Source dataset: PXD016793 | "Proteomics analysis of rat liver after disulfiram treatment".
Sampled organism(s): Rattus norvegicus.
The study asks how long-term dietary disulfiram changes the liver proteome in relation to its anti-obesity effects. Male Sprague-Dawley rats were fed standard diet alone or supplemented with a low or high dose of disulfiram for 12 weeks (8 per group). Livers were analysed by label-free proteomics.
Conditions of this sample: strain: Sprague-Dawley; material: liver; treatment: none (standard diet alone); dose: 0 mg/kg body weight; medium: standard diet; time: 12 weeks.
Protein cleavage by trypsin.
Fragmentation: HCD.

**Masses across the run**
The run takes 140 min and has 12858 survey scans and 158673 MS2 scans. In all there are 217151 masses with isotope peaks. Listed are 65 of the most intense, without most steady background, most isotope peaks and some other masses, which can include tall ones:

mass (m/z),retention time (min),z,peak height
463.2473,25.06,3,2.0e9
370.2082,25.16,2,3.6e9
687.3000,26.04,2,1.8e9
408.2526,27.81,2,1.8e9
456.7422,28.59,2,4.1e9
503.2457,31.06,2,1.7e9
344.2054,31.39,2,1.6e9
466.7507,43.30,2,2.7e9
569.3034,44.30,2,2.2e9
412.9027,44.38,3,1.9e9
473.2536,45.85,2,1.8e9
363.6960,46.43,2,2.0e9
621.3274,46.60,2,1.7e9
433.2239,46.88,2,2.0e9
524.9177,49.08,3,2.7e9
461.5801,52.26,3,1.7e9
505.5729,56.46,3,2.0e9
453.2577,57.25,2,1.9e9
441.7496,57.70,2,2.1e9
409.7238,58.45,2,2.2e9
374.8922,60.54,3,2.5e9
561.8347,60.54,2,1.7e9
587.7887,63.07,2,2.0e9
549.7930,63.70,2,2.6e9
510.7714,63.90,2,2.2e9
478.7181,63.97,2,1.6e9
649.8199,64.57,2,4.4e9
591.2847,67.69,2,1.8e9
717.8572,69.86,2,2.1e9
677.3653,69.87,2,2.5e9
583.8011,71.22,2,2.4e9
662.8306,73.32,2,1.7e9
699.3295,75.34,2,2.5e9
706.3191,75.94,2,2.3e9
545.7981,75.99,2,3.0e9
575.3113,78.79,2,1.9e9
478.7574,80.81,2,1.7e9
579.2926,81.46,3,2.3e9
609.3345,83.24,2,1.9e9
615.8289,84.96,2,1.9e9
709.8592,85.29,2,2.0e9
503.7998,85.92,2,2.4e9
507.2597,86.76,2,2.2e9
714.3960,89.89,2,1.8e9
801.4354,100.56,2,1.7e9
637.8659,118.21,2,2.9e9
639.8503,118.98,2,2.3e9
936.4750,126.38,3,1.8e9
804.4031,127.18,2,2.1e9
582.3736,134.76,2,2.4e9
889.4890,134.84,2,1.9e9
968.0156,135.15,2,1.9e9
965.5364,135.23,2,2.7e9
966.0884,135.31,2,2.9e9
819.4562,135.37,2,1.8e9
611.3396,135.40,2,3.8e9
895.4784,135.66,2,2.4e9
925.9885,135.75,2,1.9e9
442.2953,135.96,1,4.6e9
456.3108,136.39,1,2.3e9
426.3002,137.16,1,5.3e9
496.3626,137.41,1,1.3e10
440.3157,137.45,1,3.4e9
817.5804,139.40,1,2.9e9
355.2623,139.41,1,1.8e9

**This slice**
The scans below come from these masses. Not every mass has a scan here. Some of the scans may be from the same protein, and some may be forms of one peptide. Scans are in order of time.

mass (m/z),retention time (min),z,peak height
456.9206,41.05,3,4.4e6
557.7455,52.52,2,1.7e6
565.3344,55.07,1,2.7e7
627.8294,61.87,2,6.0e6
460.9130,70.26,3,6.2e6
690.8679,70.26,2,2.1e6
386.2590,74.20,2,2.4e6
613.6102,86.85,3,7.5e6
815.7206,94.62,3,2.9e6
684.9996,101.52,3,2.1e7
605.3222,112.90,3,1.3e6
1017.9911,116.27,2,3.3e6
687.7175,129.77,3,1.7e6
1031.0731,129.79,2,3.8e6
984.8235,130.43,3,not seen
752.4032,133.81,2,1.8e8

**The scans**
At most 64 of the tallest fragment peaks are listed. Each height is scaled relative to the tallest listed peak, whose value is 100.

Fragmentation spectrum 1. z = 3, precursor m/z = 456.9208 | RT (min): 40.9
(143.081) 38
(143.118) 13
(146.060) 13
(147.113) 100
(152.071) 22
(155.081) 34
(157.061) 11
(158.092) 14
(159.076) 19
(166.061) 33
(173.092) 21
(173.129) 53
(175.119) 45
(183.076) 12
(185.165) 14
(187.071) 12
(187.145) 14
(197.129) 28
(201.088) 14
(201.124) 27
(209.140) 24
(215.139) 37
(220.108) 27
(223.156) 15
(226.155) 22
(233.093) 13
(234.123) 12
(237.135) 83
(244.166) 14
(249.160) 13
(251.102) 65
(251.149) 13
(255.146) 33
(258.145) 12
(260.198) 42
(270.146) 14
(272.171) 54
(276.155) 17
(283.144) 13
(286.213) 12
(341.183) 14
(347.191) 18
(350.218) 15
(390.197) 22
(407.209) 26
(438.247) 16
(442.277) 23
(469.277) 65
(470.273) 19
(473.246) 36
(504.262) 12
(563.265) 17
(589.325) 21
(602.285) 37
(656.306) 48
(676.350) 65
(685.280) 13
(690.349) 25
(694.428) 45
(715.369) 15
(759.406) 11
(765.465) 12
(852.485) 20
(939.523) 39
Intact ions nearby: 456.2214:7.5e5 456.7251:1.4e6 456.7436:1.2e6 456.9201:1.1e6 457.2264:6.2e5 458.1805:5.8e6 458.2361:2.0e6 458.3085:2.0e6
Fragment ions: 147.11 [y1 +K] | 469.28 [y5] | 694.43 [y7 +PK] | 765.47 [y8 +A] | 852.49 [y9 +S] | 939.52 [y10 +S] | 470.27 [y10++] | 143.08 [b2 +AA] | 258.15 [y3-NH3]
Proposed peptide: AASSISSAPKPPAGK
Certainty: near certain
Other contenders: none
From: Microtubule-associated protein (Map4, A0A8L2QPR2)

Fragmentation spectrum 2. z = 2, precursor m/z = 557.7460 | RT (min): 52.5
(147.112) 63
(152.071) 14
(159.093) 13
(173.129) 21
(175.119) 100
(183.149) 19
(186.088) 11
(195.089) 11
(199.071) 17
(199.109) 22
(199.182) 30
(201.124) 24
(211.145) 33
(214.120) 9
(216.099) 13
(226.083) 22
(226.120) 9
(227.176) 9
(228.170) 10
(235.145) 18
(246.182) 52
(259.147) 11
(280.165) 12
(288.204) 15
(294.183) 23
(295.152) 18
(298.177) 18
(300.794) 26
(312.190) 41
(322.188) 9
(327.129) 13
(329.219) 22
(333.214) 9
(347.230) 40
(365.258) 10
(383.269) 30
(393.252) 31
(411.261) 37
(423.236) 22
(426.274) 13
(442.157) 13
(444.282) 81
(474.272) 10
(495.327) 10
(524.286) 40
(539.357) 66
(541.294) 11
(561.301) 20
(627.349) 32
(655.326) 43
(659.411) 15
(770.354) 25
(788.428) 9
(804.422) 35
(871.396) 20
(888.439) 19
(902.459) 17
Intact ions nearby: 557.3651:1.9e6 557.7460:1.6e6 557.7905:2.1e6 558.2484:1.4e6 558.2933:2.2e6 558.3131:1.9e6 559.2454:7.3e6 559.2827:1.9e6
Fragment ions: 175.12 [y1 +R] | 322.19 [y2 +F] | 423.24 [y3 +T] | 524.29 [y4 +T] | 655.33 [y5 +M] | 770.35 [y6 +D] | 871.40 [y7 +T] | 226.08 [b2-H2O] | 327.13 [b3-H2O] | 442.16 [b4-H2O] | 216.10 [a2]
Proposed peptide: ENTDMTTFR
Certainty: near certain
Other contenders: none
From: GH3 domain containing (Ghdc, D3ZX06)

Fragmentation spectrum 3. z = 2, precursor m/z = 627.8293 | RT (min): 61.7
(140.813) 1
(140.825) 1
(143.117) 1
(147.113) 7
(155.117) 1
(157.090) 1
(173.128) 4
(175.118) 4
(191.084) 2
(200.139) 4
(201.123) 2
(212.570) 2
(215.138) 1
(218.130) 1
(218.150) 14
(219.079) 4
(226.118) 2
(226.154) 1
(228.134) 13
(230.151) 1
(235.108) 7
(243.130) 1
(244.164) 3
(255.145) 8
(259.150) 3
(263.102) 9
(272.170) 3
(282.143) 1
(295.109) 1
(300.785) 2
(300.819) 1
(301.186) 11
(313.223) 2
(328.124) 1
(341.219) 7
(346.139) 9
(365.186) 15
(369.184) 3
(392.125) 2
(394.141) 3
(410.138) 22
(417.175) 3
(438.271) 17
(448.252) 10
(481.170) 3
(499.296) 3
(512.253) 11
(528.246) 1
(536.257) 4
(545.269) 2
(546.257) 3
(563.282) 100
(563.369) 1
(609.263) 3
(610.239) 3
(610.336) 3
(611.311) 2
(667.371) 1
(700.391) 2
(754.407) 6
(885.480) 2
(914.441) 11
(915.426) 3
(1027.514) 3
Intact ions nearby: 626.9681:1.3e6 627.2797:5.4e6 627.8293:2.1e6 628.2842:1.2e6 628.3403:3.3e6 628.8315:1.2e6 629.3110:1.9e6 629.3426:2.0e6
Fragment ions: 147.11 [y1 +K] | 244.16 [y2 +P] | 438.27 [y4 +PP] | 667.37 [y6 +TQ] | 754.41 [y7 +S] | 1027.51 [y9 +LC[Carbamidomethyl]] | 228.13 [b3 +GGL] | 341.22 [b4 +L] | 914.44 [b9] | 226.15 [y2-H2O] | 200.14 [a3] | 313.22 [a4]
Proposed peptide: GGLLC[Carbamidomethyl]STQPPPK
Certainty: near certain
Other contenders: none
From: Integrin alpha-IIb (Itga2b, A0A8I6GGN2)

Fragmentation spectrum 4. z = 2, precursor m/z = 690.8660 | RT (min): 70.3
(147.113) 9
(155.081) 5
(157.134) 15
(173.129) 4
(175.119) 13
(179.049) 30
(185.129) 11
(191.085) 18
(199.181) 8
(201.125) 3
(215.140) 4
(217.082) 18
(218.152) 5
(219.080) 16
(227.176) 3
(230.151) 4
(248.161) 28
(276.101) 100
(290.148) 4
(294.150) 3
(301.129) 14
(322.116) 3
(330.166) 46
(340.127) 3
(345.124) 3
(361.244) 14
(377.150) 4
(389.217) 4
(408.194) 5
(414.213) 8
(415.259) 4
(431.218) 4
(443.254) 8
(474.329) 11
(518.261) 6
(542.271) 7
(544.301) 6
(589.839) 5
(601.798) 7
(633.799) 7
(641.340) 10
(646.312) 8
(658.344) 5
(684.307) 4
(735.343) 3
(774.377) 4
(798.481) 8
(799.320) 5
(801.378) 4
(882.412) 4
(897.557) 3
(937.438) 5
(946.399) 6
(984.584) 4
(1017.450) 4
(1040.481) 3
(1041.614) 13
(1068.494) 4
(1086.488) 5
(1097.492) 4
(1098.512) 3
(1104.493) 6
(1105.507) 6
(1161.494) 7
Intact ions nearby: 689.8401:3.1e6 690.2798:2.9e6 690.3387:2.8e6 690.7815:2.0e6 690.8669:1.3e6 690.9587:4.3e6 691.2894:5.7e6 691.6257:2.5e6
Fragment ions: 175.12 [y1 +R] | 798.48 [y8] | 897.56 [y9 +V] | 984.58 [y10 +S] | 1041.61 [y11 +G] | 589.84 [y12++ +H] | 340.13 [b3 +DSH] | 322.12 [b3-H2O]
Proposed peptide: DSHGSVSIVVGAPR
Certainty: very likely
Other contenders: none
From: Integrin alpha-IIb (Itga2b, A0A8I6GGN2)
Likely co-fragmented peptide: M[Oxidation]AGSAFDFENM[Oxidation]K, charge 2, m/z 690.29; its peaks: 147.11 [y1] | 219.08 [b2] | 276.10 [b3] | 294.15 [y2] | 408.19 [y3] | 684.31 [y5] | 946.40 [y7] | 1161.49 [y10]

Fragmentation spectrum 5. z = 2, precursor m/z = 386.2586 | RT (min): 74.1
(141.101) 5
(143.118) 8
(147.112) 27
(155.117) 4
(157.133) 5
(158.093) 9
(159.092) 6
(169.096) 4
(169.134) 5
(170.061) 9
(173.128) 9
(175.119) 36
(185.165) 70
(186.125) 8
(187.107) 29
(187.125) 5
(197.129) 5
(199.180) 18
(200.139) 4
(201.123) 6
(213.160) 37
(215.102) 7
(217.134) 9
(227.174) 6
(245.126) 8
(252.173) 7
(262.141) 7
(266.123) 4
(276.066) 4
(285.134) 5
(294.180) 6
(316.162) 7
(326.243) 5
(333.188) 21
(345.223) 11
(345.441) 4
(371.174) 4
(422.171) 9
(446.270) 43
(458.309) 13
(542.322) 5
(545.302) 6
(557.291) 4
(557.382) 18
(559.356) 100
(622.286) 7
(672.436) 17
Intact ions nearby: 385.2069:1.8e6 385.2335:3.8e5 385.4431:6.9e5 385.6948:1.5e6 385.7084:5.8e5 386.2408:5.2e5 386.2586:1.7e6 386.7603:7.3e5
Fragment ions: 175.12 [y1 +R] | 333.19 [y3 +AS] | 446.27 [y4 +L] | 559.36 [y5 +L] | 672.44 [y6 +L] | 213.16 [b2 +VL] | 326.24 [b3 +L] | 158.09 [y1-NH3] | 245.13 [y2-NH3] | 316.16 [y3-NH3] | 185.17 [a2] | 199.18 [internal LL-CO] | 227.17 [internal LL]
Proposed peptide: VLLLASR
Certainty: very likely
Other contenders: none
From: Integrin alpha-IIb (Itga2b, A0A8I6GGN2)

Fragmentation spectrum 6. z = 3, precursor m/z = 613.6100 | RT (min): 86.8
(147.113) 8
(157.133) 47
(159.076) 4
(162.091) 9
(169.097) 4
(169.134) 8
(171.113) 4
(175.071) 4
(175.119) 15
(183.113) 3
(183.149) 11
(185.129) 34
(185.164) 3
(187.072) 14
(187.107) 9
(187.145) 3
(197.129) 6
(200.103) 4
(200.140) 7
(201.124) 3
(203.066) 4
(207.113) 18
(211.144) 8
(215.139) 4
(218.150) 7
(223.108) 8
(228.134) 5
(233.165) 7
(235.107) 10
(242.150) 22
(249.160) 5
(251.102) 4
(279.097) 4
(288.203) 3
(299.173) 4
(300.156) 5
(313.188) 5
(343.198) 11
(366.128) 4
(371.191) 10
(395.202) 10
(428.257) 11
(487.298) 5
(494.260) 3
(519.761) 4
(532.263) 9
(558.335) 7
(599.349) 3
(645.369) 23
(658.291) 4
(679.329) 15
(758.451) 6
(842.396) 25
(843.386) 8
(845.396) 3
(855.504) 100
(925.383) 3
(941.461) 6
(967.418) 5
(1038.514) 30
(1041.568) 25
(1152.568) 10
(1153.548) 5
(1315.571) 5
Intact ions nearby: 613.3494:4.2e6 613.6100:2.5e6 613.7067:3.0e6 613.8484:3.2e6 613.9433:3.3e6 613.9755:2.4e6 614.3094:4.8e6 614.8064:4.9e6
Fragment ions: 175.12 [y1 +R] | 395.20 [y3 +GY] | 532.26 [y4 +H] | 679.33 [y5 +F] | 842.40 [y6 +Y] | 941.46 [y7 +V] | 1038.51 [y8 +P] | 519.76 [y8++] | 1152.57 [y9 +N] | 235.11 [b2 +FS] | 207.11 [a2] | 366.13 [internal SYD]
Proposed peptide: FSYDSSNPVYFHGYR
Certainty: near certain
Other contenders: none
From: Integrin alpha-IIb (Itga2b, A0A8I6GGN2)
Likely co-fragmented peptide: ALGEPLSAAQLR, charge 2, m/z 613.35; its peaks: 185.13 [b2] | 242.15 [b3] | 288.20 [y2] | 371.19 [b4] | 487.30 [y4] | 558.34 [y5] | 645.37 [y6] | 758.45 [y7] | 855.50 [y8] | 1041.57 [y10]

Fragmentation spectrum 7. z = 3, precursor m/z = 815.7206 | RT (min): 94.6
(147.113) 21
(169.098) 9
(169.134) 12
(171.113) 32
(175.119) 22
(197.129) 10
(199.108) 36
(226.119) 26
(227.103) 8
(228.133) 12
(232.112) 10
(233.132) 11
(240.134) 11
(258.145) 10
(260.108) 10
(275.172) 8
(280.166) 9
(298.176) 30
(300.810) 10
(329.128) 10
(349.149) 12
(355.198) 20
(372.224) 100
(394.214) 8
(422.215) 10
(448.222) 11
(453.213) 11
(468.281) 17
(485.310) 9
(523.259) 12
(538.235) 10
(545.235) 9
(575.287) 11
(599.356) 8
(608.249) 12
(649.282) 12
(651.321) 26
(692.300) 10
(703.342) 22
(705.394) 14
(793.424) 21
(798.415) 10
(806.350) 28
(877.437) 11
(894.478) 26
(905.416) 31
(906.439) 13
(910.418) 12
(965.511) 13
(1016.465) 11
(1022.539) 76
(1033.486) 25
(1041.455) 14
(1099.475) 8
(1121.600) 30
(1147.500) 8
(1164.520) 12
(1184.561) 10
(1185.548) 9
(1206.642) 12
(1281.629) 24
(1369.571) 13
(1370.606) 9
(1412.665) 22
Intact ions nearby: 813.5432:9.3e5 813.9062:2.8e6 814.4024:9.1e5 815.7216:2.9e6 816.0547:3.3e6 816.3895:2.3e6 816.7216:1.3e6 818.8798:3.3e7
Fragment ions: 147.11 [y1 +K] | 275.17 [y2 +Q] | 372.22 [y3 +P] | 485.31 [y4 +I] | 599.36 [y5 +N] | 793.42 [y7 +GH] | 894.48 [y8 +T] | 965.51 [y9 +A] | 1022.54 [y10 +G] | 1121.60 [y11 +V] | 1281.63 [y12 +C[Carbamidomethyl]] | 1412.67 [y13 +M] | 877.44 [y16++ +NVQ] | 199.11 [b2 +TP] | 298.18 [b3 +V] | 545.24 [b5 +SC[Carbamidomethyl]] | 692.30 [b6 +F] | 806.35 [b7 +N] | 905.42 [b8 +V] | 1033.49 [b9 +Q] | 1164.52 [b10 +M] | 258.15 [y2-NH3] | 355.20 [y3-NH3] | 468.28 [y4-NH3] | 280.17 [b3-H2O] | 1016.47 [b9-NH3] | 1147.50 [b10-NH3] | 171.11 [a2] | 169.13 [internal PV-CO] | 197.13 [internal PV] | 226.12 [internal PQ] | 228.13 [internal VQ] | 232.11 [internal QM-CO] | 260.11 [internal QM] | 422.22 [internal GHNI]
Proposed peptide: TPVSC[Carbamidomethyl]FNVQMC[Carbamidomethyl]VGATGHNIPQK
Certainty: near certain
Other contenders: none
From: Integrin alpha-IIb (Itga2b, A0A8I6GGN2)

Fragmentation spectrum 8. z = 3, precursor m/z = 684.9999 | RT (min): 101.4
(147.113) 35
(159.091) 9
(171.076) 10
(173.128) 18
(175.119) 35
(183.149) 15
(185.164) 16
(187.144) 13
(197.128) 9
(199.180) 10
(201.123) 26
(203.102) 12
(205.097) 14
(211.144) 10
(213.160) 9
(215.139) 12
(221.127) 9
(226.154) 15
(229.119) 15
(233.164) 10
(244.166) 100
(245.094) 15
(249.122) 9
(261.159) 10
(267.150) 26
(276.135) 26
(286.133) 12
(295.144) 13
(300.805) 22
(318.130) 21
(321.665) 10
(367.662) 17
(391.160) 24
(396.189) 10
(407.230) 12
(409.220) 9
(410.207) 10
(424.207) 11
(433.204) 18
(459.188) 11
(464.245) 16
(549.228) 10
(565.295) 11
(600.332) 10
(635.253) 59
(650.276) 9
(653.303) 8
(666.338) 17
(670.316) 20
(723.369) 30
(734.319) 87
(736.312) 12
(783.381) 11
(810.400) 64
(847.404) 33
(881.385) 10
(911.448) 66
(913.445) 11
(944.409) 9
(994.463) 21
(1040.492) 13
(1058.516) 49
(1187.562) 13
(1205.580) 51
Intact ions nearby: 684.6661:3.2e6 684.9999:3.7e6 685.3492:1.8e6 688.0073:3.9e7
Fragment ions: 147.11 [y1 +K] | 723.37 [y7] | 810.40 [y8 +S] | 911.45 [y9 +T] | 1058.52 [y10 +F] | 1205.58 [y11 +F] | 734.32 [b6] | 367.66 [b6++] | 847.40 [b7 +L] | 424.21 [b7++] | 994.46 [b8 +F] | 396.19 [y3-NH3] | 1187.56 [y11-H2O] | 783.38 [b14-NH3++]
Proposed peptide: EEDGFRLFFTSVPGGHEK at M+1
Certainty: toss-up
Other contenders: none
From: Protein CUSTOS (Custos, Q5I034), if the peptide is right

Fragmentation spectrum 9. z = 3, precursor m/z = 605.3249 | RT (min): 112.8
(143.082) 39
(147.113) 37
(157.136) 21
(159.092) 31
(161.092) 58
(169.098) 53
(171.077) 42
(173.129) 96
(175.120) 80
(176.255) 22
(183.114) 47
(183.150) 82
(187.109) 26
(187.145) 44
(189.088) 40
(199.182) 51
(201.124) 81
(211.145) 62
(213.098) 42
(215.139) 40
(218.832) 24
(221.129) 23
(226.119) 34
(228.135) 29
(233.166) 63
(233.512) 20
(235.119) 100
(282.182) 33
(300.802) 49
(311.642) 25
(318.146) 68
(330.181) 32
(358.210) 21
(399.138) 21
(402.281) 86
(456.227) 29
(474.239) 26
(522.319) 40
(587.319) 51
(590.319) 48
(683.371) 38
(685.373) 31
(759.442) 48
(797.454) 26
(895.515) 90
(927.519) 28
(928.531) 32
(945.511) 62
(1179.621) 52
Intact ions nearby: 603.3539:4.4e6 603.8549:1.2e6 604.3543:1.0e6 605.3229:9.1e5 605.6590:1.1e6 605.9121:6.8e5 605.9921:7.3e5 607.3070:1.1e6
Fragment ions: 147.11 [y1 +K] | 402.28 [y3 +VR] | 759.44 [y6 +IED] | 945.51 [y7 +W] | 1179.62 [y9 +PH] | 590.32 [y9++] | 683.37 [y11++ +SV] | 189.09 [b2 +ST] | 927.52 [y7-H2O] | 171.08 [b2-H2O] | 318.15 [b3-H2O] | 161.09 [a2] | 159.09 [Imm-W]
Proposed peptide: STFLSVPHWIEDVRK
Certainty: near certain
Other contenders: none
From: Ras-related protein Rab-43 (Rab43, Q53B90)

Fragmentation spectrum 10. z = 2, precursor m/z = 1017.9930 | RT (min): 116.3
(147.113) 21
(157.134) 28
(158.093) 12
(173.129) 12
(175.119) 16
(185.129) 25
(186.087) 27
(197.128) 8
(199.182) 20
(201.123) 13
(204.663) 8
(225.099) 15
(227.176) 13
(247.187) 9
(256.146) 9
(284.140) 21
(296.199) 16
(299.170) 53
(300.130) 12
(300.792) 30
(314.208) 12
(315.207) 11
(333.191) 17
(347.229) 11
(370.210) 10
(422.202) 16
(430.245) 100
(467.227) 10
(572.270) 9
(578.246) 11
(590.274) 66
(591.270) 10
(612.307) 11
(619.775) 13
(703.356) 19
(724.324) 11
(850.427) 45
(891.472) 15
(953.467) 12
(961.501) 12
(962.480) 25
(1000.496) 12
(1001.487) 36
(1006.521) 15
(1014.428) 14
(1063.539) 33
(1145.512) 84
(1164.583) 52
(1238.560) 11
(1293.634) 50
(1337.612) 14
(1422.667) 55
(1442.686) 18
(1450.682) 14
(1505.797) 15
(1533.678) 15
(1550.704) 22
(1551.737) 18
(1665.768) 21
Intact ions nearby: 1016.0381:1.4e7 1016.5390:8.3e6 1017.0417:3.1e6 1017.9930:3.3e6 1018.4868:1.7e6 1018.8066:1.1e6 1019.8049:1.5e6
Fragment ions: 147.11 [y1 +K] | 333.19 [y2 +W] | 430.25 [y3 +P] | 590.27 [y4 +C[Carbamidomethyl]] | 703.36 [y5 +L] | 850.43 [y6 +F] | 1006.52 [y8 +GV] | 1063.54 [y9 +G] | 1164.58 [y10 +T] | 1293.63 [y11 +E] | 1422.67 [y12 +E] | 1550.70 [y13 +Q] | 185.13 [b2 +AL] | 299.17 [b3 +N] | 370.21 [b4 +A] | 612.31 [b6 +NQ] | 1533.68 [y13-NH3] | 467.23 [b5-NH3] | 724.32 [b7-NH3] | 157.13 [a2] | 158.09 [internal NA-CO] | 186.09 [internal NA] | 256.15 [internal PW-CO] | 284.14 [internal PW] | 300.13 [internal NAN]
Proposed peptide: ALNANQEETGGVFLC[Carbamidomethyl]PWK at M+1
Certainty: near certain
Other contenders: none
From: Integrin alpha-IIb (Itga2b, A0A8I6GGN2)

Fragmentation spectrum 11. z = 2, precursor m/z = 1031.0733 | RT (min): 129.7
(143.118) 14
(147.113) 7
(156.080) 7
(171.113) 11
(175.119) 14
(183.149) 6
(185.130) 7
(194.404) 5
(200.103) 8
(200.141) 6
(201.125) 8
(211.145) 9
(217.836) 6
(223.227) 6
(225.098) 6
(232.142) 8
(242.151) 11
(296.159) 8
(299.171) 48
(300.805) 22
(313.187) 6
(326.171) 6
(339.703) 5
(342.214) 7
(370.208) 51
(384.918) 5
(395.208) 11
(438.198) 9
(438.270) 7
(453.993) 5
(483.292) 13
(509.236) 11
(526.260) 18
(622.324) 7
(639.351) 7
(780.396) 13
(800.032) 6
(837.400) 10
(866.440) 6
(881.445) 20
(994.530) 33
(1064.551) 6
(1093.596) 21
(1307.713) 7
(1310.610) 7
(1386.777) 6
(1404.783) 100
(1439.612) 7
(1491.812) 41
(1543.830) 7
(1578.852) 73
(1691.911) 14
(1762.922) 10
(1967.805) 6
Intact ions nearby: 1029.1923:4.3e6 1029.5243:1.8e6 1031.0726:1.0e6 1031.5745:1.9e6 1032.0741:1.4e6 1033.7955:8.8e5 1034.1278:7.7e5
Fragment ions: 175.12 [y1 +R] | 232.14 [y2 +G] | 395.21 [y3 +Y] | 622.32 [y5 +QV] | 780.40 [y7 +GT] | 881.45 [y8 +T] | 994.53 [y9 +L] | 1093.60 [y10 +V] | 1404.78 [y13 +PTL] | 1491.81 [y14 +S] | 1578.85 [y15 +S] | 1691.91 [y16 +L] | 171.11 [b2 +GL] | 299.17 [b3 +Q] | 370.21 [b4 +A] | 483.29 [b5 +L] | 1386.78 [y13-H2O] | 639.35 [b7-H2O] | 143.12 [a2] | 342.21 [a4] | 185.13 [internal AL] | 200.10 [internal QA] | 201.13 [internal LS] | 242.15 [internal LQ] | 313.19 [internal LQA]
Proposed peptide: GLQALSSPTLVLTGTQVYGR
Certainty: near certain
Other contenders: none
From: Integrin alpha-IIb (Itga2b, A0A8I6GGN2)

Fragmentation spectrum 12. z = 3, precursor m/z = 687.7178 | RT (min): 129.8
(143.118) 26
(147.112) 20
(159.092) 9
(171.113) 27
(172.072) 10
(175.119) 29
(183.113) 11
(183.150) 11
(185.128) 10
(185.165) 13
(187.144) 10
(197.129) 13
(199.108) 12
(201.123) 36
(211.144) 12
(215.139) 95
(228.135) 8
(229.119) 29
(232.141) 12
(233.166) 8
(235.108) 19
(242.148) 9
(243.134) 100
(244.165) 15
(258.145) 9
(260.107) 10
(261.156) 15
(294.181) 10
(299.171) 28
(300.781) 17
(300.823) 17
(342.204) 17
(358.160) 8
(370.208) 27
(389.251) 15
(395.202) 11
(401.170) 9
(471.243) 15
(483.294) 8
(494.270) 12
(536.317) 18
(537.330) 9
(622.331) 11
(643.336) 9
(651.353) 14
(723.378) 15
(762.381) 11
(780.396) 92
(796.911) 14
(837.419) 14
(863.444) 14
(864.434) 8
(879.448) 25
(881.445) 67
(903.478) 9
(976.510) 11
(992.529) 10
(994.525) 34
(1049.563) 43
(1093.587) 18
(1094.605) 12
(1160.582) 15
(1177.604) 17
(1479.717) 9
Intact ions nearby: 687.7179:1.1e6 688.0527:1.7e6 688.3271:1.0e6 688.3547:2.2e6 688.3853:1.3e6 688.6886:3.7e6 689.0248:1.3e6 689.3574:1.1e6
The same neutral mass as scan 11, at another charge and at about the same time. Shared peaks include that scan's y1, y2, y3, y5, y7, y8, y9 and y10.
Fragment ions: 175.12 [y1 +R] | 232.14 [y2 +G] | 395.20 [y3 +Y] | 494.27 [y4 +V] | 622.33 [y5 +Q] | 723.38 [y6 +T] | 780.40 [y7 +G] | 881.45 [y8 +T] | 994.53 [y9 +L] | 1093.59 [y10 +V] | 171.11 [b2 +GL] | 299.17 [b3 +Q] | 370.21 [b4 +A] | 483.29 [b5 +L] | 762.38 [y7-H2O] | 863.44 [y8-H2O] | 864.43 [y8-NH3] | 976.51 [y9-H2O] | 143.12 [a2]
Proposed peptide: GLQALSSPTLVLTGTQVYGR
Certainty: near certain
Other contenders: none
From: Integrin alpha-IIb (Itga2b, A0A8I6GGN2)
Likely co-fragmented peptide: LEVELGNMQGLVEDFKNK, charge 3, m/z 688.35; its peaks: 147.11 [y1] | 243.13 [b2] | 261.16 [y2] | 342.20 [b3] | 389.25 [y3] | 471.24 [b4] | 536.32 [y4] | 1049.56 [y9] | 1479.72 [y13]

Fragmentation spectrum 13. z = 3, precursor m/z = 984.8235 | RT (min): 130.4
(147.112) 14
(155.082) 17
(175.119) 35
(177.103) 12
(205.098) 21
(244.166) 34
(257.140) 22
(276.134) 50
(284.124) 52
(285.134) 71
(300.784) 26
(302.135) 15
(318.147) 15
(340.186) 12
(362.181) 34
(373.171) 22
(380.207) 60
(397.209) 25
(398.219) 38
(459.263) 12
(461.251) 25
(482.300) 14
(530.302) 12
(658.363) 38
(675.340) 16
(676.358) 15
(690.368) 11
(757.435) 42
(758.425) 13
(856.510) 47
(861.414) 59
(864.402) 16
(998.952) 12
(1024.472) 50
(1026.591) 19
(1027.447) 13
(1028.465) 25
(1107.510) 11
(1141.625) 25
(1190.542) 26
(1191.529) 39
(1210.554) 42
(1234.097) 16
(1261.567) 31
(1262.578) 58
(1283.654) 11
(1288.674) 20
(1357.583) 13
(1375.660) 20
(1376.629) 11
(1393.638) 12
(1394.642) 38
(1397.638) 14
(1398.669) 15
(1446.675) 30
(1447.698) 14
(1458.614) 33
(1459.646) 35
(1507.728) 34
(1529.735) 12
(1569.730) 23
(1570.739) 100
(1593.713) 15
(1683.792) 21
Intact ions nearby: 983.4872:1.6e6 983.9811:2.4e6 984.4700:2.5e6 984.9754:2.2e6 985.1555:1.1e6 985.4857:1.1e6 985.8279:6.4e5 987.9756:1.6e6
Fragment ions: none
Proposed peptide: unidentified

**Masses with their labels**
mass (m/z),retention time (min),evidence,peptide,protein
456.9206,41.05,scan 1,AASSISSAPKPPAGK,Map4
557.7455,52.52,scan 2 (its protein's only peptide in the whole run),ENTDMTTFR,Ghdc (rests on one peptide)
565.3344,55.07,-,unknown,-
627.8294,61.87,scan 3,GGLLC[Carbamidomethyl]STQPPPK,Itga2b
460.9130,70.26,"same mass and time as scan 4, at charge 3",DSHGSVSIVVGAPR,Itga2b
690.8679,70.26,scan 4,DSHGSVSIVVGAPR,Itga2b
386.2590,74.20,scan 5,VLLLASR,Itga2b
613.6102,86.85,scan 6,FSYDSSNPVYFHGYR,Itga2b
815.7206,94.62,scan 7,TPVSC[Carbamidomethyl]FNVQMC[Carbamidomethyl]VGATGHNIPQK,Itga2b
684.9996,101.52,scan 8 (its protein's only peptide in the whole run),EEDGFRLFFTSVPGGHEK at M+1 (uncertain),"Custos, if the peptide is right (rests on one peptide)"
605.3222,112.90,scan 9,STFLSVPHWIEDVRK,Rab43
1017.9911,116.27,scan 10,ALNANQEETGGVFLC[Carbamidomethyl]PWK at M+1,Itga2b
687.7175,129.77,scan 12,GLQALSSPTLVLTGTQVYGR,Itga2b
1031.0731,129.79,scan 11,GLQALSSPTLVLTGTQVYGR,Itga2b
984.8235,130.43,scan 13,unknown,-
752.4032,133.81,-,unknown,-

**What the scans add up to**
- Scans 3, 4, 5, 6, 7, 10, 11 and 12: 7 peptides of Integrin alpha-IIb (Itga2b, A0A8I6GGN2). These scans cover residues 59-90, 251-265, 366-385, 510-531, 551-557 and 852-863 of its 1037 residues.